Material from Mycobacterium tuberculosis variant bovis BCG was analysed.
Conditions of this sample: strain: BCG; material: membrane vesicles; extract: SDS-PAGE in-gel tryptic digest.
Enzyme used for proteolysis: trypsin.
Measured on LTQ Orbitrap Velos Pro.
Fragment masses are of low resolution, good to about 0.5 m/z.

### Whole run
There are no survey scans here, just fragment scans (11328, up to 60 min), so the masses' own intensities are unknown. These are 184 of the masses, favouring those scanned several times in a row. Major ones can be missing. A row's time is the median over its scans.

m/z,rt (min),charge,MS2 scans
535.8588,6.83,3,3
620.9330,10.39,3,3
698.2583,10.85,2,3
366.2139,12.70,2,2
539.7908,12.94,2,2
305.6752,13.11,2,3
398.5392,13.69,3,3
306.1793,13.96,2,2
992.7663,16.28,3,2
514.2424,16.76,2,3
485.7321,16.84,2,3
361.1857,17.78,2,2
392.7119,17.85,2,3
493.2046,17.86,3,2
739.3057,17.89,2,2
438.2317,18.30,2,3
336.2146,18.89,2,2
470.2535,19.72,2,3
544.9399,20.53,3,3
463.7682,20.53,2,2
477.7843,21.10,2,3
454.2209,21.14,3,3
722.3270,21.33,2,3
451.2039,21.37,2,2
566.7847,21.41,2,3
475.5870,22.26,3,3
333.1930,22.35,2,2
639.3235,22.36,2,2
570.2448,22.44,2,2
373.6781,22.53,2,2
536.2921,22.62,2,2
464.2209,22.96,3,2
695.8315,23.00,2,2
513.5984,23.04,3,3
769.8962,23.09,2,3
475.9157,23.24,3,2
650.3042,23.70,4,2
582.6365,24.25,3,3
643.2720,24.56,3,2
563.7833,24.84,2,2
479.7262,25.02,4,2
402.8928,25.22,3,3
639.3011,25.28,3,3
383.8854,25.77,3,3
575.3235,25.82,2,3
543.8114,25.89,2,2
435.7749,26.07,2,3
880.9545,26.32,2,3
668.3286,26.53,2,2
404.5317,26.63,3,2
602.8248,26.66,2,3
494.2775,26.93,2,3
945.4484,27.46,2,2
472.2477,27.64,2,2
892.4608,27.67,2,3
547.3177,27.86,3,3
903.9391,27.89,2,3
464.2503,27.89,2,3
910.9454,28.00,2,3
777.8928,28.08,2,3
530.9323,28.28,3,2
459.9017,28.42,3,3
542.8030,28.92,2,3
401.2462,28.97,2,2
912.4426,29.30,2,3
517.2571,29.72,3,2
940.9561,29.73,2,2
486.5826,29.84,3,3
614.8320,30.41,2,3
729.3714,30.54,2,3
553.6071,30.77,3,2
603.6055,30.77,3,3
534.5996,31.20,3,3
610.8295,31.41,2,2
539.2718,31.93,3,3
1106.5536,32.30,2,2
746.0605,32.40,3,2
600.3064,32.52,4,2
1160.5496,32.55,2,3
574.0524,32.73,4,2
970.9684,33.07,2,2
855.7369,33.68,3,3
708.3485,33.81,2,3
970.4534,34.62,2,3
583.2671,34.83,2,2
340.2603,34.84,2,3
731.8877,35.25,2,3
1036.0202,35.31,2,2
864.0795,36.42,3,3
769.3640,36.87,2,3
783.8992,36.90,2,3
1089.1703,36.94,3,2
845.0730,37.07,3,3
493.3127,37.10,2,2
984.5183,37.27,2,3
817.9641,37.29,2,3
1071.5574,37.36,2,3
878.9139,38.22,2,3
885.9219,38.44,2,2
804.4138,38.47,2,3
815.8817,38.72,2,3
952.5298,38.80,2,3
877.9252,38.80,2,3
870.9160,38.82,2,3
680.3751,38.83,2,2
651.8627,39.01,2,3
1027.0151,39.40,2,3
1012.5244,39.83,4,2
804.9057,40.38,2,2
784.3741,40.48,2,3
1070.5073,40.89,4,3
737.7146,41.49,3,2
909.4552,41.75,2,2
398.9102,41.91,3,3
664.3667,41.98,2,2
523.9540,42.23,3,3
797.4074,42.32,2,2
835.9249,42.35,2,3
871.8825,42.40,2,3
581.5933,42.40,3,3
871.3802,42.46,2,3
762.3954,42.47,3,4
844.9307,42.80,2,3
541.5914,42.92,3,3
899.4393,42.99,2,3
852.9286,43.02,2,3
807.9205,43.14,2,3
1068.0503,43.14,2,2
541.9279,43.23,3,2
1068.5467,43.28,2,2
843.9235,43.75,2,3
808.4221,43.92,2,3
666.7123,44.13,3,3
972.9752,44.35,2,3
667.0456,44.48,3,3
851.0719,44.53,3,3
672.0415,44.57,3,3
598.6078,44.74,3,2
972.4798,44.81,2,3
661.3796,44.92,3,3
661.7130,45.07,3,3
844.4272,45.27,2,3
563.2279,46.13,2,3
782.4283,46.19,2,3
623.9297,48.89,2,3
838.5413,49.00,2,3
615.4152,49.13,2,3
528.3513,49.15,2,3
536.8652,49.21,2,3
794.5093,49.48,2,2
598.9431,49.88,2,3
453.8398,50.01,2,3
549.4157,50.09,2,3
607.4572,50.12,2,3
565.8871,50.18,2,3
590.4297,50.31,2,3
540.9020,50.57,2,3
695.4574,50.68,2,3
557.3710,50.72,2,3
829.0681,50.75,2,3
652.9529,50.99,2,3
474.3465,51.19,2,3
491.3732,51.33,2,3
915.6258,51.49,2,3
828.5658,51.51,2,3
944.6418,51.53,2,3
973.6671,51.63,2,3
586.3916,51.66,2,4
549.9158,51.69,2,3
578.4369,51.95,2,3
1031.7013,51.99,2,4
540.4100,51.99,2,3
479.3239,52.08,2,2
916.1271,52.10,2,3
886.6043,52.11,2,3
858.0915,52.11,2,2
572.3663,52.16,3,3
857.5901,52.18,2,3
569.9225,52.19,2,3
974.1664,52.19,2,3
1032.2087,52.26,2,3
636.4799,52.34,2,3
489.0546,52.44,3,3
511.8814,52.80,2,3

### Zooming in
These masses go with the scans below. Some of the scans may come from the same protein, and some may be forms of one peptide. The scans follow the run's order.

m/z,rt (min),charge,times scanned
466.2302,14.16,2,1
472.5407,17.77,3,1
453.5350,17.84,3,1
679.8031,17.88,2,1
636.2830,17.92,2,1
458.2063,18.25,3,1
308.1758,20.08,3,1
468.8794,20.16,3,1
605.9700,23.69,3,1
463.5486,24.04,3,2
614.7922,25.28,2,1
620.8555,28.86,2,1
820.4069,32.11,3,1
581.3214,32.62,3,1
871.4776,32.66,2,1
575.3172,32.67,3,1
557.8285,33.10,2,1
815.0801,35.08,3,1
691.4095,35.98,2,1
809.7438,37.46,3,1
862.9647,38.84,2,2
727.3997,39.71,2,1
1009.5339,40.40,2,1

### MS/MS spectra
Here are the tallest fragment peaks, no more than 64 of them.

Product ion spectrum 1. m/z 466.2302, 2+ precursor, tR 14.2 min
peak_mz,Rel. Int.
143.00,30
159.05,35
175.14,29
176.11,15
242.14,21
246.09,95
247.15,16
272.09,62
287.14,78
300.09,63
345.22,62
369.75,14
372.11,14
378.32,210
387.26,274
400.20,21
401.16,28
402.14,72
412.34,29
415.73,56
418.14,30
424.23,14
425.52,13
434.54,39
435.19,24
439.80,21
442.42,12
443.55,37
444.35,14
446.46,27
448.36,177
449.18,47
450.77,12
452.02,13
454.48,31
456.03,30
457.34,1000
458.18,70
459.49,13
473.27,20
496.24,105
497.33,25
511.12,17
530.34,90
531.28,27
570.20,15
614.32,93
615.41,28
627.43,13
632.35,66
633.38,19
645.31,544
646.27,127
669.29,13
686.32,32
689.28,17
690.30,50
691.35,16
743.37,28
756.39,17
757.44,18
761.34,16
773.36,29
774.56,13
What each peak is: 175.14 -> y_1 +R, 246.09 -> y_2 +A, 345.22 -> y_3 +V, 530.34 -> y_5 +GQ, 645.31 -> y_6 +N(deam), 773.36 -> y_7 +Q, 387.26 -> y_7^2, 415.73 -> y_8^2 +G, 159.05 -> b_2 +TG, 287.14 -> b_3 +Q, 402.14 -> b_4 +N(deam), 686.32 -> b_7 +GQV, 457.34 -> parent-H2O^2, 531.28 -> y_5 isotope, 646.27 -> y_6 isotope, 774.56 -> y_7 isotope
Call: TGQN(deam)GQVAR (very high)

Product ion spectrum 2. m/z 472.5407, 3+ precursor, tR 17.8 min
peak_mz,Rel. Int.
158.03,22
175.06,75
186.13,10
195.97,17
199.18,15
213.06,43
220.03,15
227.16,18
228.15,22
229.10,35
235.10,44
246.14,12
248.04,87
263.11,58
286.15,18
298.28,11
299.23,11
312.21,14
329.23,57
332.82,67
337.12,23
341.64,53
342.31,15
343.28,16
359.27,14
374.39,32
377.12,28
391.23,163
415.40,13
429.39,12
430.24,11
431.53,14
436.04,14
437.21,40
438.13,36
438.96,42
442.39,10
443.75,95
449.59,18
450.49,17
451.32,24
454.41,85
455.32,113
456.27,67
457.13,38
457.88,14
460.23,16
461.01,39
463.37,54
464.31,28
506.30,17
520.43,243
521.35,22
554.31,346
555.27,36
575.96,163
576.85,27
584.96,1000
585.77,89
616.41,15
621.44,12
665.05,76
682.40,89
What each peak is: 175.06 -> y_1 +R, 374.39 -> y_5^2, 438.96 -> y_6^2 +E, 520.43 -> y_7^2 +Y, 584.96 -> y_8^2 +E, 443.75 -> y_9^3 +C(cam), 248.04 -> b_2 +SC(cam), 377.12 -> b_3 +E, 575.96 -> y_8-H2O^2
Call: SC(cam)EYELQH(cam)HR (moderate); or SC(cam)EYELQHH(cam)R (very low)
Positional isomers that this scan does not fully resolve.

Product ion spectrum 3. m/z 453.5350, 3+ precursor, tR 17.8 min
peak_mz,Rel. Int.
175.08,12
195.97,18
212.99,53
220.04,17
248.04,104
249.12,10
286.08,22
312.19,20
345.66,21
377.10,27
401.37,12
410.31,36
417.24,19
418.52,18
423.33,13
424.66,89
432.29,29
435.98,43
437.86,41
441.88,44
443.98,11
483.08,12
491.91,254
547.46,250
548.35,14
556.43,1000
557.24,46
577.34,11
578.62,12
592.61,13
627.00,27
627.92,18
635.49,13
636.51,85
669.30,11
What each peak is: 345.66 -> y_5^2, 410.31 -> y_6^2 +E, 491.91 -> y_7^2 +Y, 556.43 -> y_8^2 +E, 636.51 -> y_9^2 +C(cam), 424.66 -> y_9^3, 248.04 -> b_2 +SC(cam), 377.10 -> b_3 +E, 432.29 -> y_3-NH3, 547.46 -> y_8-H2O^2
Call: SC(cam)EYELQHHR (very high)

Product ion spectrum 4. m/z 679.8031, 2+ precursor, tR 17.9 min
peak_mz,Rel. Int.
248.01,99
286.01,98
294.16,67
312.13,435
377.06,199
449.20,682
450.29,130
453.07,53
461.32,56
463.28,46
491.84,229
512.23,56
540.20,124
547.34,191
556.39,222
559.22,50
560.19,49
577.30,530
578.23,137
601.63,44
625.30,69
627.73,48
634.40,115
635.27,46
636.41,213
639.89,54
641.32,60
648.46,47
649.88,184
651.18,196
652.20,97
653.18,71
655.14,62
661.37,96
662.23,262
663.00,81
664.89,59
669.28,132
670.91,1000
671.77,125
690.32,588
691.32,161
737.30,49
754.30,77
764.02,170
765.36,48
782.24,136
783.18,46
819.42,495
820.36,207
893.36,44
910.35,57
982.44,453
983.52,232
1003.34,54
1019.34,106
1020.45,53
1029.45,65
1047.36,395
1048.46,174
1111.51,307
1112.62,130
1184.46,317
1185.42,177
The same neutral mass as scan 3, in a different charge state and at about the same time. Shared peaks include scan 3's b_2, b_3, y_7^2, y_8^2 and y_9^2.
What each peak is: 312.13 -> y_2 +HR, 449.20 -> y_3 +H, 577.30 -> y_4 +Q, 690.32 -> y_5 +L, 819.42 -> y_6 +E, 982.44 -> y_7 +Y, 491.84 -> y_7^2, 1111.51 -> y_8 +E, 556.39 -> y_8^2, 636.41 -> y_9^2 +C(cam), 248.01 -> b_2 +SC(cam), 377.06 -> b_3 +E, 540.20 -> b_4 +Y, 669.28 -> b_5 +E, 782.24 -> b_6 +L, 910.35 -> b_7 +Q, 1047.36 -> b_8 +H, 1184.46 -> b_9 +H, 294.16 -> y_2-H2O, 559.22 -> y_4-H2O, 547.34 -> y_8-H2O^2, 651.18 -> b_5-H2O, 893.36 -> b_7-NH3, 1029.45 -> b_8-H2O, 512.23 -> a_4, 754.30 -> a_6, 1019.34 -> a_8, 670.91 -> parent-H2O^2, 450.29 -> y_3 isotope, 578.23 -> y_4 isotope, 652.20 -> b_5-H2O isotope, 691.32 -> y_5 isotope, 783.18 -> b_6 isotope, 820.36 -> y_6 isotope, 983.52 -> y_7 isotope, 1048.46 -> b_8 isotope, 1112.62 -> y_8 isotope, 1185.42 -> b_9 isotope
Call: SC(cam)EYELQHHR (very high)

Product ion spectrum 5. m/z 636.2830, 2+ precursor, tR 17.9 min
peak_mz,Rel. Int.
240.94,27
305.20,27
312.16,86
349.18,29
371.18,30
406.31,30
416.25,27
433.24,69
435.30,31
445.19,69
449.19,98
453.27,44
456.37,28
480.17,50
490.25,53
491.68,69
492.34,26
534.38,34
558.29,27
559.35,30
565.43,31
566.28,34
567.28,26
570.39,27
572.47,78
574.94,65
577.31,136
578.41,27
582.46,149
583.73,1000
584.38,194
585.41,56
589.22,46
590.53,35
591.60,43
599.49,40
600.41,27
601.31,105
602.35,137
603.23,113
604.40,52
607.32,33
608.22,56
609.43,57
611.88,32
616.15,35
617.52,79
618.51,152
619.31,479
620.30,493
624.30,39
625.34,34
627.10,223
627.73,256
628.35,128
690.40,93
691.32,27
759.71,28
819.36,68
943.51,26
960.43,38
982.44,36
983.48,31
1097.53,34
Compared with scan 4, the neutral mass is about 87.04 Da lighter. The peaks in common include scan 4's y_2, y_3, y_4, y_5, y_6 and y_7. Moved by the same mass: that scan's b_4 to 453.27 (b_3 here), b_8 to 960.43 (b_7 here), b_9 to 1097.53 (b_8 here).
What each peak is: 312.16 -> y_2 +HR, 449.19 -> y_3 +H, 577.31 -> y_4 +Q, 690.40 -> y_5 +L, 819.36 -> y_6 +E, 982.44 -> y_7 +Y, 453.27 -> b_3 +C(cam)EY, 960.43 -> b_7, 1097.53 -> b_8 +H, 627.10 -> parent-H2O^2, 578.41 -> y_4 isotope, 691.32 -> y_5 isotope
Call: C(cam)EYELQHHR (very high)

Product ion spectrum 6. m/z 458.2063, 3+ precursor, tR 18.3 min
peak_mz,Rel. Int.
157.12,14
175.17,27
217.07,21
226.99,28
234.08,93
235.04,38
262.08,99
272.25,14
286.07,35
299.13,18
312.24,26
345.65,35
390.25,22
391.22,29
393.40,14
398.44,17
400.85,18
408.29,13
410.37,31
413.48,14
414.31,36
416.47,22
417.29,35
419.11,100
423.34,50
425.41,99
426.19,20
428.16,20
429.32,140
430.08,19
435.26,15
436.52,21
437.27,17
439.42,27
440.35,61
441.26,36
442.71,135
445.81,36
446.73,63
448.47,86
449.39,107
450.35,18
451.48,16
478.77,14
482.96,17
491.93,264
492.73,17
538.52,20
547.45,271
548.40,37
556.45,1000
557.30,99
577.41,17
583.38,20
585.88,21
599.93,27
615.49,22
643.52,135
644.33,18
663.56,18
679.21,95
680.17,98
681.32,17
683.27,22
Compared with scan 4, the neutral mass is about 14.01 Da heavier. Shared peaks include scan 4's y_2, y_3, y_7^2 and y_8^2. Shifted by that mass, divided by the ion's charge: scan 4's b_2 to 262.08, b_3 to 391.22, b_5 to 683.27, y_9^2 to 643.52.
What each peak is: 175.17 -> y_1 +R, 312.24 -> y_2 +H, 449.39 -> y_3 +H, 345.65 -> y_5^2 +LQ, 410.37 -> y_6^2 +E, 491.93 -> y_7^2 +Y, 556.45 -> y_8^2 +E, 643.52 -> y_9^2 +C(pam), 429.32 -> y_9^3, 262.08 -> b_2 +SC(pam), 391.22 -> b_3 +E, 683.27 -> b_5 +YE, 599.93 -> b_9^2, 547.45 -> y_8-H2O^2, 234.08 -> a_2, 450.35 -> y_3 isotope
Call: SC(pam)EYELQHHR (high)

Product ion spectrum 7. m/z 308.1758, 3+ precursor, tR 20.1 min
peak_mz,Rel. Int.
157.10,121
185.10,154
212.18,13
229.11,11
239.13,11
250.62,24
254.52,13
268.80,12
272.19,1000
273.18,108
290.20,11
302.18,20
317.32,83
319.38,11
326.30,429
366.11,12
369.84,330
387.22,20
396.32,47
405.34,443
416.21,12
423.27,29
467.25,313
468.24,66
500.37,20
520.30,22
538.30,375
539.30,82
What each peak is: 272.19 -> y_2 +PR, 500.37 -> y_4 +LD, 250.62 -> y_4^2, 369.84 -> y_6^2 +TH, 405.34 -> y_7^2 +A, 185.10 -> b_2 +LA, 423.27 -> b_4 +TH, 326.30 -> b_6^2 +LD, 396.32 -> y_7-H2O^2, 317.32 -> b_6-H2O^2, 157.10 -> y_1-H2O or a_2, 302.18 -> parent-H2O^3
Call: LATHLDPR (very high)

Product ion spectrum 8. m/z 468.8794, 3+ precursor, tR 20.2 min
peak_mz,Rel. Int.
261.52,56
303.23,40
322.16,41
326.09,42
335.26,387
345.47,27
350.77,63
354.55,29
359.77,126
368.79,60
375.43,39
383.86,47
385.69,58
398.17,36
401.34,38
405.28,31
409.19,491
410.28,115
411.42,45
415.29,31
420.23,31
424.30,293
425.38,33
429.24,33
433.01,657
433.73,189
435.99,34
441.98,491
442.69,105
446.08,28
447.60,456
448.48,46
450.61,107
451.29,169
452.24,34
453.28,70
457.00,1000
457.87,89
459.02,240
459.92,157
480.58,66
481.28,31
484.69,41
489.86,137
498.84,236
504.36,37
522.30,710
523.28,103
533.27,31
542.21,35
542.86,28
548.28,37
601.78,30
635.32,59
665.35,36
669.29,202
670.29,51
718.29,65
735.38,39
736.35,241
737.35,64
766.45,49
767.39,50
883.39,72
What each peak is: 322.16 -> y_2 +M(ox)R, 409.19 -> y_3 +S, 522.30 -> y_4 +L, 669.29 -> y_5 +M(ox), 335.26 -> y_5^2, 385.69 -> y_6^2 +T, 429.24 -> y_7^2 +S, 548.28 -> b_4, 635.32 -> b_5 +S, 736.35 -> b_6 +T, 368.79 -> b_6^2, 883.39 -> b_7 +M(ox), 441.98 -> b_7^2, 498.84 -> b_8^2 +L, 718.29 -> b_6-H2O, 359.77 -> b_6-H2O^2, 489.86 -> b_8-H2O^2, 405.28 -> a_3, 410.28 -> y_3 isotope, 523.28 -> y_4 isotope, 670.29 -> y_5 isotope, 737.35 -> b_6 isotope
Call: FREDSTM(ox)LSM(ox)R (very high)

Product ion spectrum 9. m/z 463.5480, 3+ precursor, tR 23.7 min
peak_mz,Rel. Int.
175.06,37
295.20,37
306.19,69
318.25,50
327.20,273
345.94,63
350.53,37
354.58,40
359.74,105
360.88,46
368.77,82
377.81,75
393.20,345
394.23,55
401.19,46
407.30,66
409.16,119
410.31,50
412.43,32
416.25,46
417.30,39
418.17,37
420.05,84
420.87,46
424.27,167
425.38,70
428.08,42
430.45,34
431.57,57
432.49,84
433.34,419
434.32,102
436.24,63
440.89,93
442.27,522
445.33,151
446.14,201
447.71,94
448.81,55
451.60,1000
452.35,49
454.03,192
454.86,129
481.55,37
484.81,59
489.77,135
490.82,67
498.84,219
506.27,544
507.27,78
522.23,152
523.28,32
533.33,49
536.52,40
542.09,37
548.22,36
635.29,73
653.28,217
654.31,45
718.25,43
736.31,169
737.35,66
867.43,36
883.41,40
Compared with scan 8, this peptide measures about 15.99 Da lighter. Recurring here: that scan's b_4, b_5, b_6, b_7, b_7^2 and b_8^2. Shifted by that mass, divided by the ion's charge: that scan's y_2 to 306.19, y_3 to 393.20, y_4 to 506.27, y_5 to 653.28, y_5^2 to 327.20.
What each peak is: 175.06 -> y_1 +R, 306.19 -> y_2 +M, 393.20 -> y_3 +S, 506.27 -> y_4 +L, 653.28 -> y_5 +M(ox), 327.20 -> y_5^2, 377.81 -> y_6^2 +T, 548.22 -> b_4, 635.29 -> b_5 +S, 736.31 -> b_6 +T, 883.41 -> b_7 +M(ox), 442.27 -> b_7^2, 498.84 -> b_8^2 +L, 359.74 -> b_6-H2O^2, 489.77 -> b_8-H2O^2, 368.77 -> b_6^2 or y_6-H2O^2, 433.34 -> b_3 or b_7-H2O^2, 394.23 -> y_3 isotope, 507.27 -> y_4 isotope, 654.31 -> y_5 isotope
Call: FREDSTM(ox)LSMR (very high)

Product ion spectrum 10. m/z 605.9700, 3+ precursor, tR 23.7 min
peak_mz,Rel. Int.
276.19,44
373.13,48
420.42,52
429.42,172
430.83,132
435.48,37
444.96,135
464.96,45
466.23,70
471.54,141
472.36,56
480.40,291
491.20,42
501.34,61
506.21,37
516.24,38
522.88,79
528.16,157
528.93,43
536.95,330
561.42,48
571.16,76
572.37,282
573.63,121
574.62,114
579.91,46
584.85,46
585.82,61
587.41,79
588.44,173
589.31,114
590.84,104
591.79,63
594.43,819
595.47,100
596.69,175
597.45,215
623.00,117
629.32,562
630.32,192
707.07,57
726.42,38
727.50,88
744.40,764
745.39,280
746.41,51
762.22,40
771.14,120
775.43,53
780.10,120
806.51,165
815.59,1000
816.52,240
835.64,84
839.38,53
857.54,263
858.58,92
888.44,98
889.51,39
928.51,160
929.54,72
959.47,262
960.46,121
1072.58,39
What each peak is: 276.19 -> y_2 +EK, 572.37 -> y_5 +PAQ, 629.32 -> y_6 +G, 744.40 -> y_7 +D, 857.54 -> y_8 +I, 429.42 -> y_8^2, 928.51 -> y_9 +A, 464.96 -> y_9^2, 780.10 -> y_14^2, 815.59 -> y_15^2 +A, 373.13 -> b_4, 501.34 -> b_5 +K, 775.43 -> b_7 +NC(cam), 888.44 -> b_8 +L, 444.96 -> b_8^2, 959.47 -> b_9 +A, 480.40 -> b_9^2, 1072.58 -> b_10 +I, 536.95 -> b_10^2, 594.43 -> b_11^2 +D, 623.00 -> b_12^2 +G, 707.07 -> b_14^2 +PA, 835.64 -> b_16^2 +QE, 726.42 -> y_7-H2O, 806.51 -> y_15-H2O^2, 771.14 -> b_15^2 or y_14-H2O^2, 630.32 -> y_6 isotope, 745.39 -> y_7 isotope, 858.58 -> y_8 isotope, 889.51 -> b_8 isotope, 929.54 -> y_9 isotope, 960.46 -> b_9 isotope
Call: SVADKNC(cam)LAIDGPAQEK (very high)

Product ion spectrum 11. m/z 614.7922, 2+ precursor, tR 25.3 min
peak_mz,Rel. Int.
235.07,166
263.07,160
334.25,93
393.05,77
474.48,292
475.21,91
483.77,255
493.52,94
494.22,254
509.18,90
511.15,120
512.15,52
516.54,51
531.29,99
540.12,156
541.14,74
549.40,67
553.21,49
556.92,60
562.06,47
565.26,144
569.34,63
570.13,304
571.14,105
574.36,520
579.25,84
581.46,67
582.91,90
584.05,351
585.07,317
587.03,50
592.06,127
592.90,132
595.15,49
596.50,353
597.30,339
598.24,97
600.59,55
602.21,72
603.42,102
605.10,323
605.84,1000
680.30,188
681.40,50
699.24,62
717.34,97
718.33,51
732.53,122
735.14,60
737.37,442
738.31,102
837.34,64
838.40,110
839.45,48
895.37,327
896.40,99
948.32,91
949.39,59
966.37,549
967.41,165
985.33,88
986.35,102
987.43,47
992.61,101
What each peak is: 393.05 -> y_3 +AM(ox)R, 494.22 -> y_4 +T, 680.30 -> y_5 +W, 737.37 -> y_6 +G, 838.40 -> y_7 +T, 895.37 -> y_8 +G, 966.37 -> y_9 +A, 483.77 -> y_9^2, 565.26 -> y_10^2 +Y, 263.07 -> b_2 +VY, 334.25 -> b_3 +A, 531.29 -> b_6-H2O, 717.34 -> b_7-H2O, 235.07 -> a_2, 605.84 -> parent-H2O^2, 681.40 -> y_5 isotope, 738.31 -> y_6 isotope, 839.45 -> y_7 isotope, 896.40 -> y_8 isotope, 967.41 -> y_9 isotope
Call: VYAGTGWTAM(ox)R (very high)

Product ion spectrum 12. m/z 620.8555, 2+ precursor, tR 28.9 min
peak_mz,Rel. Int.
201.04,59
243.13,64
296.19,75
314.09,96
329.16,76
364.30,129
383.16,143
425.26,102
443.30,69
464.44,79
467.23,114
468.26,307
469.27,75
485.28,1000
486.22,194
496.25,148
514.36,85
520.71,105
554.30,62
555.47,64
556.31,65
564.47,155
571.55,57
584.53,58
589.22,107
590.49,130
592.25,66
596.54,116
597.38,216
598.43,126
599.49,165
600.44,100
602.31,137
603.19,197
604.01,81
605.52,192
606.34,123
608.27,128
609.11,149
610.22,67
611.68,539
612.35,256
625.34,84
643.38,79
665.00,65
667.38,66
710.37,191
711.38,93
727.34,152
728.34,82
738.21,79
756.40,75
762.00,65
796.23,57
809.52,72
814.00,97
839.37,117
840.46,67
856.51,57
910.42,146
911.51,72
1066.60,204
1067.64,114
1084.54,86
What each peak is: 485.28 -> y_4, 727.34 -> y_6 +LE, 364.30 -> y_6^2, 856.51 -> y_7 +E, 464.44 -> y_8^2 +A, 520.71 -> y_9^2 +I, 564.47 -> y_10^2 +S, 201.04 -> b_2 +LS, 314.09 -> b_3 +I, 514.36 -> b_5 +AE, 756.40 -> b_7 +LE, 910.42 -> b_9 +PG, 1066.60 -> b_10 +R, 467.23 -> y_4-H2O, 468.26 -> y_4-NH3, 710.37 -> y_6-NH3, 839.37 -> y_7-NH3, 296.19 -> b_3-H2O, 496.25 -> b_5-H2O, 611.68 -> parent-H2O^2, 469.27 -> y_4-NH3 isotope, 486.22 -> y_4 isotope, 711.38 -> y_6-NH3 isotope, 728.34 -> y_6 isotope, 840.46 -> y_7-NH3 isotope, 911.51 -> b_9 isotope, 1067.64 -> b_10 isotope
Call: LSIAELEPGRR (very high)

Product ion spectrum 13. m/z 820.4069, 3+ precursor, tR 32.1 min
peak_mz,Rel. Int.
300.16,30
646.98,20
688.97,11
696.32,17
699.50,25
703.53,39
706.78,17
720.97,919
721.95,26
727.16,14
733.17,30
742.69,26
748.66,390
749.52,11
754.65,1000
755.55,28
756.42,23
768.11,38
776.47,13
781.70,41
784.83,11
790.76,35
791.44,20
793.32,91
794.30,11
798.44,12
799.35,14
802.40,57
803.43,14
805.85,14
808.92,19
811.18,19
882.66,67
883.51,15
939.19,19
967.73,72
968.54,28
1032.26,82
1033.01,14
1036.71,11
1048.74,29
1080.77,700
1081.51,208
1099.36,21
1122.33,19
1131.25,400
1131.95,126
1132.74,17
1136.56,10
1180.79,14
What each peak is: 703.53 -> y_11^2, 768.11 -> y_12^2 +E, 882.66 -> y_14^2 +ND, 967.73 -> y_16^2 +GI, 1032.26 -> y_17^2 +E, 1080.77 -> y_18^2 +P, 720.97 -> y_18^3, 1131.25 -> y_19^2 +T, 754.65 -> y_19^3, 300.16 -> b_3 +VVT, 793.32 -> b_8-NH3, 794.30 -> b_8-NH3 isotope
Call: VVTPEGINDELRPWM(ox)TM(ox)SVPR (very high)

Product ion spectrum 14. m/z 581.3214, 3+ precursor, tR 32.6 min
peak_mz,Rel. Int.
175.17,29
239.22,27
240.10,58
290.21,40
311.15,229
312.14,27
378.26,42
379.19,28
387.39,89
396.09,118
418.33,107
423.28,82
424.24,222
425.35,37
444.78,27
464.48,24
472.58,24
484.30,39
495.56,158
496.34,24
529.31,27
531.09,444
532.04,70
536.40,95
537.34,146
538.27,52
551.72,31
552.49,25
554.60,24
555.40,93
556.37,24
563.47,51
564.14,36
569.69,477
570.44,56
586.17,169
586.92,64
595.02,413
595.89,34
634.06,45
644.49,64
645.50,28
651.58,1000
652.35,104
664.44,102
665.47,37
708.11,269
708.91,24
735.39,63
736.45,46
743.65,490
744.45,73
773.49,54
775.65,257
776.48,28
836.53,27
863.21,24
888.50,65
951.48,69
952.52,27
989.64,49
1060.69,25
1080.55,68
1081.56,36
What each peak is: 175.17 -> y_1 +R, 290.21 -> y_2 +D, 418.33 -> y_3 +K, 644.49 -> y_5 +LI, 773.49 -> y_6 +E, 387.39 -> y_6^2, 888.50 -> y_7 +D, 444.78 -> y_7^2, 989.64 -> y_8 +T, 495.56 -> y_8^2, 1060.69 -> y_9 +A, 531.09 -> y_9^2, 595.02 -> y_10^2 +Q, 651.58 -> y_11^2 +L, 708.11 -> y_12^2 +L, 743.65 -> y_13^2 +A, 239.22 -> b_2-H2O, 240.10 -> b_2-NH3, 311.15 -> b_3-NH3, 423.28 -> b_4-H2O, 424.24 -> b_4-NH3, 536.40 -> b_5-H2O, 537.34 -> b_5-NH3, 664.44 -> b_6-H2O, 951.48 -> b_9-H2O, 1080.55 -> b_10-H2O, 775.65 -> b_14-H2O^2, 586.17 -> y_10-H2O^2 or y_10-NH3^2, 425.35 -> b_4-NH3 isotope, 538.27 -> b_5-NH3 isotope, 645.50 -> y_5 isotope
Call: QQALLQATDELIKDR (very high)

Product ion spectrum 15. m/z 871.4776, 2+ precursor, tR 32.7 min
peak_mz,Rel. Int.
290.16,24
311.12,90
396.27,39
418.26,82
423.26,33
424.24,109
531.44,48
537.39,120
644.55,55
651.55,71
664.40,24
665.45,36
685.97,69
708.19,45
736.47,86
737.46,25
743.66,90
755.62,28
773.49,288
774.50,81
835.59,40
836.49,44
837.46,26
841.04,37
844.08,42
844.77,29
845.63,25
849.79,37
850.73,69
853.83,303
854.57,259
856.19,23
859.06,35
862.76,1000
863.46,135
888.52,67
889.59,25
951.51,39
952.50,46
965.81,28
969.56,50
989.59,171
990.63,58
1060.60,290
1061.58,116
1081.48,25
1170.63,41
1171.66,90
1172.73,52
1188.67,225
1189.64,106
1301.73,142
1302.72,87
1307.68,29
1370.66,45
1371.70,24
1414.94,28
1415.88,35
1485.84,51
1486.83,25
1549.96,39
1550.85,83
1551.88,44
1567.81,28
The same neutral mass as scan 14, at another charge and at about the same time. Recurring here: scan 14's y_3, y_5, y_6, y_7, y_8, y_9, y_11^2 and y_13^2.
What each peak is: 290.16 -> y_2 +DR, 418.26 -> y_3 +K, 531.44 -> y_4 +I, 644.55 -> y_5 +L, 773.49 -> y_6 +E, 888.52 -> y_7 +D, 989.59 -> y_8 +T, 1060.60 -> y_9 +A, 1188.67 -> y_10 +Q, 1301.73 -> y_11 +L, 651.55 -> y_11^2, 1414.94 -> y_12 +L, 1485.84 -> y_13 +A, 743.66 -> y_13^2, 854.57 -> b_8, 969.56 -> b_9 +D, 1567.81 -> b_14, 1170.63 -> y_10-H2O, 1171.66 -> y_10-NH3, 311.12 -> b_3-NH3, 423.26 -> b_4-H2O, 424.24 -> b_4-NH3, 537.39 -> b_5-NH3, 664.40 -> b_6-H2O, 665.45 -> b_6-NH3, 736.47 -> b_7-NH3, 836.49 -> b_8-H2O, 951.51 -> b_9-H2O, 952.50 -> b_9-NH3, 1081.48 -> b_10-NH3, 1307.68 -> b_12-NH3, 1549.96 -> b_14-H2O, 1550.85 -> b_14-NH3, 862.76 -> parent-H2O^2, 737.46 -> b_7-NH3 isotope, 774.50 -> y_6 isotope, 889.59 -> y_7 isotope, 990.63 -> y_8 isotope, 1061.58 -> y_9 isotope, 1172.73 -> y_10-NH3 isotope, 1189.64 -> y_10 isotope, 1302.72 -> y_11 isotope, 1486.83 -> y_13 isotope, 1551.88 -> b_14-NH3 isotope
Call: QQALLQATDELIKDR (very high)

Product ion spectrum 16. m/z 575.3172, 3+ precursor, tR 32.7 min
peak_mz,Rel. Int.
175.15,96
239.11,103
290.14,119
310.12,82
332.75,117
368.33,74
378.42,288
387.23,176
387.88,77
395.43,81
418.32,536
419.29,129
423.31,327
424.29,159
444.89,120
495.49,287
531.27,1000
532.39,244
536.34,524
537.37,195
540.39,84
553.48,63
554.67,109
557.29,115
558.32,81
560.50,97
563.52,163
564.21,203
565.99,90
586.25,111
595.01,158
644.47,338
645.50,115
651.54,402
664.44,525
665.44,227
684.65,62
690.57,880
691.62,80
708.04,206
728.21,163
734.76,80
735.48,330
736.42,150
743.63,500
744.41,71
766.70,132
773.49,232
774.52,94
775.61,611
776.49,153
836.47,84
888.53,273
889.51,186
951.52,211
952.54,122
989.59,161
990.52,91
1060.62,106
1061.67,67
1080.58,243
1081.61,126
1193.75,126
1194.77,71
What each peak is: -
Call: no peptide assigned

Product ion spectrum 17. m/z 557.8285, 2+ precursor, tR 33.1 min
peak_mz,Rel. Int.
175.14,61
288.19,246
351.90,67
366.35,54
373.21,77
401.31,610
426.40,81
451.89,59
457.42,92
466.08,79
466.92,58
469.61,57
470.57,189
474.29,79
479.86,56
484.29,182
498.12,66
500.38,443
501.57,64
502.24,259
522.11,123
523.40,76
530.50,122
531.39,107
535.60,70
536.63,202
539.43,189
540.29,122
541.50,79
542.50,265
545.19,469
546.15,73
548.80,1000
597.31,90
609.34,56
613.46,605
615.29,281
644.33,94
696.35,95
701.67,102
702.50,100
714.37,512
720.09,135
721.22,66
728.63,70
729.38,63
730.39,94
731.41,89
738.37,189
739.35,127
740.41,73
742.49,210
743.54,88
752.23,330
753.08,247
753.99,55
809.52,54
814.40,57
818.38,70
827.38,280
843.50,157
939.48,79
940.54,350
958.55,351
What each peak is: 175.14 -> y_1 +R, 288.19 -> y_2 +L, 401.31 -> y_3 +I, 500.38 -> y_4 +V, 613.46 -> y_5 +L, 742.49 -> y_6 +E, 843.50 -> y_7 +T, 958.55 -> y_8 +D, 479.86 -> y_8^2, 373.21 -> b_4, 502.24 -> b_5 +E, 615.29 -> b_6 +L, 714.37 -> b_7 +V, 827.38 -> b_8 +I, 940.54 -> b_9 +L, 484.29 -> b_5-H2O, 597.31 -> b_6-H2O, 696.35 -> b_7-H2O, 809.52 -> b_8-H2O, 474.29 -> a_5, 548.80 -> parent-H2O^2, 501.57 -> y_4 isotope, 743.54 -> y_6 isotope
Call: GVDTELVILR (very high)

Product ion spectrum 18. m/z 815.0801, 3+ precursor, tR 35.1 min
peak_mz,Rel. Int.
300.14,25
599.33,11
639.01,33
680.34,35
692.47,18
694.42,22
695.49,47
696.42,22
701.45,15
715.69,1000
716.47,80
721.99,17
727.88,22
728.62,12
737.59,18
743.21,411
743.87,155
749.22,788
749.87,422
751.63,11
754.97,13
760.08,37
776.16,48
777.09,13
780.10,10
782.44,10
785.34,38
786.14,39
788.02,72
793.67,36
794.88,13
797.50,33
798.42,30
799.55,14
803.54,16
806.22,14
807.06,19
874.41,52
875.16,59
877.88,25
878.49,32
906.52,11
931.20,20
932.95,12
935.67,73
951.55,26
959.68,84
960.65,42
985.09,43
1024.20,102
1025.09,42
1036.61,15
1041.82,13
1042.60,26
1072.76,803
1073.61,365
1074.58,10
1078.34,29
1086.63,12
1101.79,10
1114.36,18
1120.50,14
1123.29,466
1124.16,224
Compared with scan 13, the neutral mass is about 15.98 Da lighter. Recurring here: scan 13's b_3. Shifted by that mass, divided by the ion's charge: scan 13's y_11^2 to 695.49, y_12^2 to 760.08, y_14^2 to 874.41, y_16^2 to 959.68, y_17^2 to 1024.20.
What each peak is: 639.01 -> y_10^2, 695.49 -> y_11^2 +L, 760.08 -> y_12^2 +E, 874.41 -> y_14^2 +ND, 959.68 -> y_16^2 +GI, 1024.20 -> y_17^2 +E, 1072.76 -> y_18^2 +P, 715.69 -> y_18^3, 1123.29 -> y_19^2 +T, 749.22 -> y_19^3, 300.14 -> b_3 +VVT
Call: VVTPEGINDELRPWM(ox)TMSVPR (moderate); or VVTPEGINDELRPWMTM(ox)SVPR (very low)
Positional isomers that this scan does not fully resolve.

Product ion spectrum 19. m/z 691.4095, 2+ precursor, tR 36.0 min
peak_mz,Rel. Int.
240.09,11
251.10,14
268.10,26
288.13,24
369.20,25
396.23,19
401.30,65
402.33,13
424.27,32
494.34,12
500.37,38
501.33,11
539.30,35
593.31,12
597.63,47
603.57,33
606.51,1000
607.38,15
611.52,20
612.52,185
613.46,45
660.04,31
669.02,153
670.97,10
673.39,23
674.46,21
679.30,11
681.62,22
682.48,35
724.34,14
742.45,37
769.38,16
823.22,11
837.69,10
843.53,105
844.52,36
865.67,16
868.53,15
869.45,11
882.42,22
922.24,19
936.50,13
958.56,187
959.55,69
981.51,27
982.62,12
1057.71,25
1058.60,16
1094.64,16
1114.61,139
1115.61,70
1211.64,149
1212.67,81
Compared with scan 17, this peptide measures about 267.16 Da heavier. Shared peaks include scan 17's y_2, y_3, y_4, y_5, y_6, y_7 and y_8. Moved by the same mass: that scan's b_5 to 769.38 (b_7 here), b_6 to 882.42 (b_8 here), b_7 to 981.51 (b_9 here), b_8 to 1094.64 (b_10 here).
What each peak is: 288.13 -> y_2 +LR, 401.30 -> y_3 +I, 500.37 -> y_4 +V, 613.46 -> y_5 +L, 742.45 -> y_6 +E, 843.53 -> y_7 +T, 958.56 -> y_8 +D, 1057.71 -> y_9 +V, 1114.61 -> y_10 +G, 1211.64 -> y_11 +P, 606.51 -> y_11^2, 268.10 -> b_2 +(cam)-LP, 424.27 -> b_4 +GV, 539.30 -> b_5 +D, 769.38 -> b_7 +TE, 882.42 -> b_8 +L, 981.51 -> b_9 +V, 1094.64 -> b_10 +I, 682.48 -> parent-H2O^2, 402.33 -> y_3 isotope, 501.33 -> y_4 isotope, 844.52 -> y_7 isotope, 959.55 -> y_8 isotope, 982.62 -> b_9 isotope, 1058.60 -> y_9 isotope, 1115.61 -> y_10 isotope, 1212.67 -> y_11 isotope
Call: (cam)-LPGVDTELVILR (high)

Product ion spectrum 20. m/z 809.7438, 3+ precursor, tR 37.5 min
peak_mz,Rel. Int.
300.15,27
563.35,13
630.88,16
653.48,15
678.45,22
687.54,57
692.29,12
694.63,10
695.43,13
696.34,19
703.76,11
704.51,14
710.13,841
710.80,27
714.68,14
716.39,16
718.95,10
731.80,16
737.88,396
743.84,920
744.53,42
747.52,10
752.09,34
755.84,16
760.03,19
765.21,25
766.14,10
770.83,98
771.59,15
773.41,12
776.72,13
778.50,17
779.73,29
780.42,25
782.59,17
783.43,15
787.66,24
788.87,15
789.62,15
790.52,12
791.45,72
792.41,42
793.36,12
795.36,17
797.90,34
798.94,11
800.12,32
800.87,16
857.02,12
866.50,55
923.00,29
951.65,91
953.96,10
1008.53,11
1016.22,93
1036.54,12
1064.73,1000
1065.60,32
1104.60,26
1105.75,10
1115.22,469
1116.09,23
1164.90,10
Compared with scan 13, the neutral mass is about 31.99 Da lighter. The peaks in common include scan 13's b_3. Shifted by that mass, divided by the ion's charge: that scan's y_11^2 to 687.54, y_12^2 to 752.09, y_14^2 to 866.50, y_16^2 to 951.65, y_17^2 to 1016.22.
What each peak is: 1104.60 -> y_9, 687.54 -> y_11^2 +LR, 752.09 -> y_12^2 +E, 866.50 -> y_14^2 +ND, 923.00 -> y_15^2 +I, 951.65 -> y_16^2 +G, 1016.22 -> y_17^2 +E, 1064.73 -> y_18^2 +P, 710.13 -> y_18^3, 1115.22 -> y_19^2 +T, 743.84 -> y_19^3, 300.15 -> b_3 +VVT, 710.80 -> b_13^2, 737.88 -> y_19-H2O^3, 770.83 -> y_20-H2O^3, 1105.75 -> y_9 isotope
Call: VVTPEGINDELRPWMTMSVPR (very high)

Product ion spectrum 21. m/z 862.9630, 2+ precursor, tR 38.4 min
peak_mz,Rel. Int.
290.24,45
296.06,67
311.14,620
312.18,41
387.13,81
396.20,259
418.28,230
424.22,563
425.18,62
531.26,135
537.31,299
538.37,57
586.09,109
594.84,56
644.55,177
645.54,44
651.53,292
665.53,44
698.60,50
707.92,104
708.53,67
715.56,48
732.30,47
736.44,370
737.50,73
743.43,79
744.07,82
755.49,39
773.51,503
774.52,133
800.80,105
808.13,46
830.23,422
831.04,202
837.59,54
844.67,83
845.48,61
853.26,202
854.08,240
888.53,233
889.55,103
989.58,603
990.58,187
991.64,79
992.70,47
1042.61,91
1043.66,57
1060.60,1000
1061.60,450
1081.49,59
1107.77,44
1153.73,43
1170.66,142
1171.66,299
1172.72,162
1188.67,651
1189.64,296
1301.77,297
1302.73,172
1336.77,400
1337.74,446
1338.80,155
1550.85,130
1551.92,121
Compared with scan 15, this peptide measures about 17.03 Da lighter. Recurring here: that scan's y_6, y_7, y_8, y_9, y_10, y_11, y_11^2 and y_13^2. Moved by the same mass: scan 15's b_8 to 837.59, b_14 to 1550.85.
What each peak is: 290.24 -> y_2 +DR, 418.28 -> y_3 +K, 644.55 -> y_5 +LI, 773.51 -> y_6 +E, 888.53 -> y_7 +D, 989.58 -> y_8 +T, 1060.60 -> y_9 +A, 1188.67 -> y_10 +Q, 594.84 -> y_10^2, 1301.77 -> y_11 +L, 651.53 -> y_11^2, 707.92 -> y_12^2 +L, 743.43 -> y_13^2 +A, 311.14 -> b_3 +(pyro)-QQA, 424.22 -> b_4 +L, 537.31 -> b_5 +L, 665.53 -> b_6 +Q, 736.44 -> b_7 +A, 837.59 -> b_8 +T, 1081.49 -> b_10 +DE, 1550.85 -> b_14, 755.49 -> y_6-H2O, 1042.61 -> y_9-H2O, 1170.66 -> y_10-H2O, 1171.66 -> y_10-NH3, 586.09 -> y_10-H2O^2, 396.20 -> a_4, 531.26 -> y_4 or y_9^2, 854.08 -> parent-H2O^2, 425.18 -> b_4 isotope, 538.37 -> b_5 isotope, 645.54 -> y_5 isotope, 737.50 -> b_7 isotope, 774.52 -> y_6 isotope, 889.55 -> y_7 isotope, 990.58 -> y_8 isotope, 1061.60 -> y_9 isotope, 1172.72 -> y_10-NH3 isotope, 1189.64 -> y_10 isotope, 1302.73 -> y_11 isotope, 1551.92 -> b_14 isotope
Call: (pyro)-QQALLQATDELIKDR (very high)

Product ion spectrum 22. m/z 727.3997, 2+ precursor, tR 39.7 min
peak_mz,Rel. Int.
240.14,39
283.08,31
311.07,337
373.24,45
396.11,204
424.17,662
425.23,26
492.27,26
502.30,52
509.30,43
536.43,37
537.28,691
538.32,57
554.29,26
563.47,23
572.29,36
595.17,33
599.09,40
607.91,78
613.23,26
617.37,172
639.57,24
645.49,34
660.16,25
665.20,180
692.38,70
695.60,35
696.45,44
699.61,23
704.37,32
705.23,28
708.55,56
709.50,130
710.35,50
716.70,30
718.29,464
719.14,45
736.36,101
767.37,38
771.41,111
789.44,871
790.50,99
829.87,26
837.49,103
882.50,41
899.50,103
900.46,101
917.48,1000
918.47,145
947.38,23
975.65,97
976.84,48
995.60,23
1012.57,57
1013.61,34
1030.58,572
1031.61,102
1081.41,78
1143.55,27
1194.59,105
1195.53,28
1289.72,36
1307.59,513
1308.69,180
Relative to scan 21, this peptide measures about 271.13 Da lighter. The peaks in common include scan 21's b_3, b_4, b_5, b_6, b_7, b_8 and b_10. Shifted by that mass: that scan's y_5 to 373.24 (y_3 here), y_6 to 502.30 (y_4 here), y_7 to 617.37 (y_5 here), y_9 to 789.44 (y_7 here), y_10 to 917.48 (y_8 here).
What each peak is: 373.24 -> y_3 +LIK, 502.30 -> y_4 +E, 617.37 -> y_5 +D, 789.44 -> y_7 +AT, 917.48 -> y_8 +Q, 1030.58 -> y_9 +L, 1143.55 -> y_10 +L, 572.29 -> y_10^2, 607.91 -> y_11^2 +A, 240.14 -> b_2 +(pyro)-QQ, 311.07 -> b_3 +A, 424.17 -> b_4 +L, 537.28 -> b_5 +L, 665.20 -> b_6 +Q, 736.36 -> b_7 +A, 837.49 -> b_8 +T, 1081.41 -> b_10 +DE, 1194.59 -> b_11 +L, 1307.59 -> b_12 +I, 771.41 -> y_7-H2O, 899.50 -> y_8-H2O, 1012.57 -> y_9-H2O, 1289.72 -> b_12-H2O, 283.08 -> a_3, 396.11 -> a_4, 509.30 -> a_5, 425.23 -> b_4 isotope, 538.32 -> b_5 isotope, 790.50 -> y_7 isotope, 918.47 -> y_8 isotope, 1031.61 -> y_9 isotope, 1195.53 -> b_11 isotope, 1308.69 -> b_12 isotope
Call: (pyro)-QQALLQATDELIK (very high)

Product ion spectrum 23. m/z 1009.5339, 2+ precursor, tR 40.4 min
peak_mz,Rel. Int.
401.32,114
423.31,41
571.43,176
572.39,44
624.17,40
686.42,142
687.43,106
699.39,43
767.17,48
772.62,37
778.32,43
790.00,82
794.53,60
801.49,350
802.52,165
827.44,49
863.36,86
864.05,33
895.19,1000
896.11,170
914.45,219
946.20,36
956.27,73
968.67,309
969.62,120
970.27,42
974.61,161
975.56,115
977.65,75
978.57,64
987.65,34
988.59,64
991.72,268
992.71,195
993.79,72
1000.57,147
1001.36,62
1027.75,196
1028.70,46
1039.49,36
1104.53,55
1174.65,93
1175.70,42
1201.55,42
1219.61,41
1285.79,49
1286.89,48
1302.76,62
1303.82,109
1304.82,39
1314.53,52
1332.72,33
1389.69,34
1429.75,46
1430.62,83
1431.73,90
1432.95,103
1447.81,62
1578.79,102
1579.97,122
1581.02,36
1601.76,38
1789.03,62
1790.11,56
What each peak is: 401.32 -> y_3 +LLR, 571.43 -> y_5 +GI, 686.42 -> y_6 +D, 801.49 -> y_7 +D, 914.45 -> y_8 +I, 1027.75 -> y_9 +L, 1174.65 -> y_10 +M(ox), 1302.76 -> y_11 +Q, 1431.73 -> y_12 +E, 1578.79 -> y_13 +F, 790.00 -> y_13^2, 1789.03 -> y_15 +PI, 895.19 -> y_15^2, 1104.53 -> b_9, 1332.72 -> b_11 +ID, 1447.81 -> b_12 +D, 1285.79 -> y_11-NH3, 423.31 -> b_4-NH3, 699.39 -> b_6-NH3, 827.44 -> b_7-NH3, 1429.75 -> b_12-H2O, 1430.62 -> b_12-NH3, 1000.57 -> parent-H2O^2, 572.39 -> y_5 isotope, 802.52 -> y_7 isotope, 1028.70 -> y_9 isotope, 1175.70 -> y_10 isotope, 1286.89 -> y_11-NH3 isotope, 1579.97 -> y_13 isotope, 1790.11 -> y_15 isotope
Call: QTPIFEQM(ox)LIDDGILLR (very high)

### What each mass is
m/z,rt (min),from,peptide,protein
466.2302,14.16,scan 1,TGQN(deam)GQVAR,Alkylhydroperoxidase AhpD family core domain-containing protein (A0A045HTV1)
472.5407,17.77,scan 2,SC(cam)EYELQH(cam)HR (uncertain),"Alkylhydroperoxidase AhpD family core domain-containing protein (A0A045HTV1), if the peptide is right"
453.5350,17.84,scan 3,SC(cam)EYELQHHR,Alkylhydroperoxidase AhpD family core domain-containing protein (A0A045HTV1)
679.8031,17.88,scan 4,SC(cam)EYELQHHR,Alkylhydroperoxidase AhpD family core domain-containing protein (A0A045HTV1)
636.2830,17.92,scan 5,C(cam)EYELQHHR,Alkylhydroperoxidase AhpD family core domain-containing protein (A0A045HTV1)
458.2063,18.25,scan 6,SC(pam)EYELQHHR,Alkylhydroperoxidase AhpD family core domain-containing protein (A0A045HTV1)
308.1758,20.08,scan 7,LATHLDPR,Alkylhydroperoxidase AhpD family core domain-containing protein (A0A045HTV1)
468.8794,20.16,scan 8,FREDSTM(ox)LSM(ox)R,Uncharacterized conserved protein (A0A916P7Y9)
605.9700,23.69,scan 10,SVADKNC(cam)LAIDGPAQEK,lppH
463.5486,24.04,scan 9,FREDSTM(ox)LSMR,Uncharacterized conserved protein (A0A916P7Y9)
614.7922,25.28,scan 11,VYAGTGWTAM(ox)R,lppH
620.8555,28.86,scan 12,LSIAELEPGRR,Uncharacterized conserved protein (A0A916P7Y9)
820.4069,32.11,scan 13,VVTPEGINDELRPWM(ox)TM(ox)SVPR,Uncharacterized conserved protein (A0A916P7Y9)
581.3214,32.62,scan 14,QQALLQATDELIKDR,Alkylhydroperoxidase AhpD family core domain-containing protein (A0A045HTV1)
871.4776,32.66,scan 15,QQALLQATDELIKDR,Alkylhydroperoxidase AhpD family core domain-containing protein (A0A045HTV1)
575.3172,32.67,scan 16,no label,-
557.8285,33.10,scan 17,GVDTELVILR,Alkylhydroperoxidase AhpD family core domain-containing protein (A0A045HTV1)
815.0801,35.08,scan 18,VVTPEGINDELRPWM(ox)TMSVPR (site uncertain),Uncharacterized conserved protein (A0A916P7Y9)
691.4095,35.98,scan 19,(cam)-LPGVDTELVILR,Alkylhydroperoxidase AhpD family core domain-containing protein (A0A045HTV1)
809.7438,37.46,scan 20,VVTPEGINDELRPWMTMSVPR,Uncharacterized conserved protein (A0A916P7Y9)
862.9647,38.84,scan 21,(pyro)-QQALLQATDELIKDR,Alkylhydroperoxidase AhpD family core domain-containing protein (A0A045HTV1)
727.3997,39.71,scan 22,(pyro)-QQALLQATDELIK,Alkylhydroperoxidase AhpD family core domain-containing protein (A0A045HTV1)
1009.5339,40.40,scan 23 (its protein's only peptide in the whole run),QTPIFEQM(ox)LIDDGILLR,ppk2 (rests on one peptide)

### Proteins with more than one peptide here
- Scans 1, 3, 4, 5, 6, 7, 14, 15, 17, 19, 21 and 22: 8 peptides of Alkylhydroperoxidase AhpD family core domain-containing protein (A4S10_00491, A0A045HTV1). These scans cover residues 2-10, 67-78, 84-93, 129-143 and 153-160 of its 190 residues. Scan 2 may belong here too.
- Scans 8, 9, 12, 13, 18 and 20: 3 peptides of Uncharacterized conserved protein (ERS007739_02049, A0A916P7Y9). These scans cover residues 27-47 and 81-102 of its 161 residues.
- Scans 10 and 11: 2 peptides of Lipoprotein LppH (lppH, A0A045ILA3). These scans cover residues 82-109 of its 237 residues.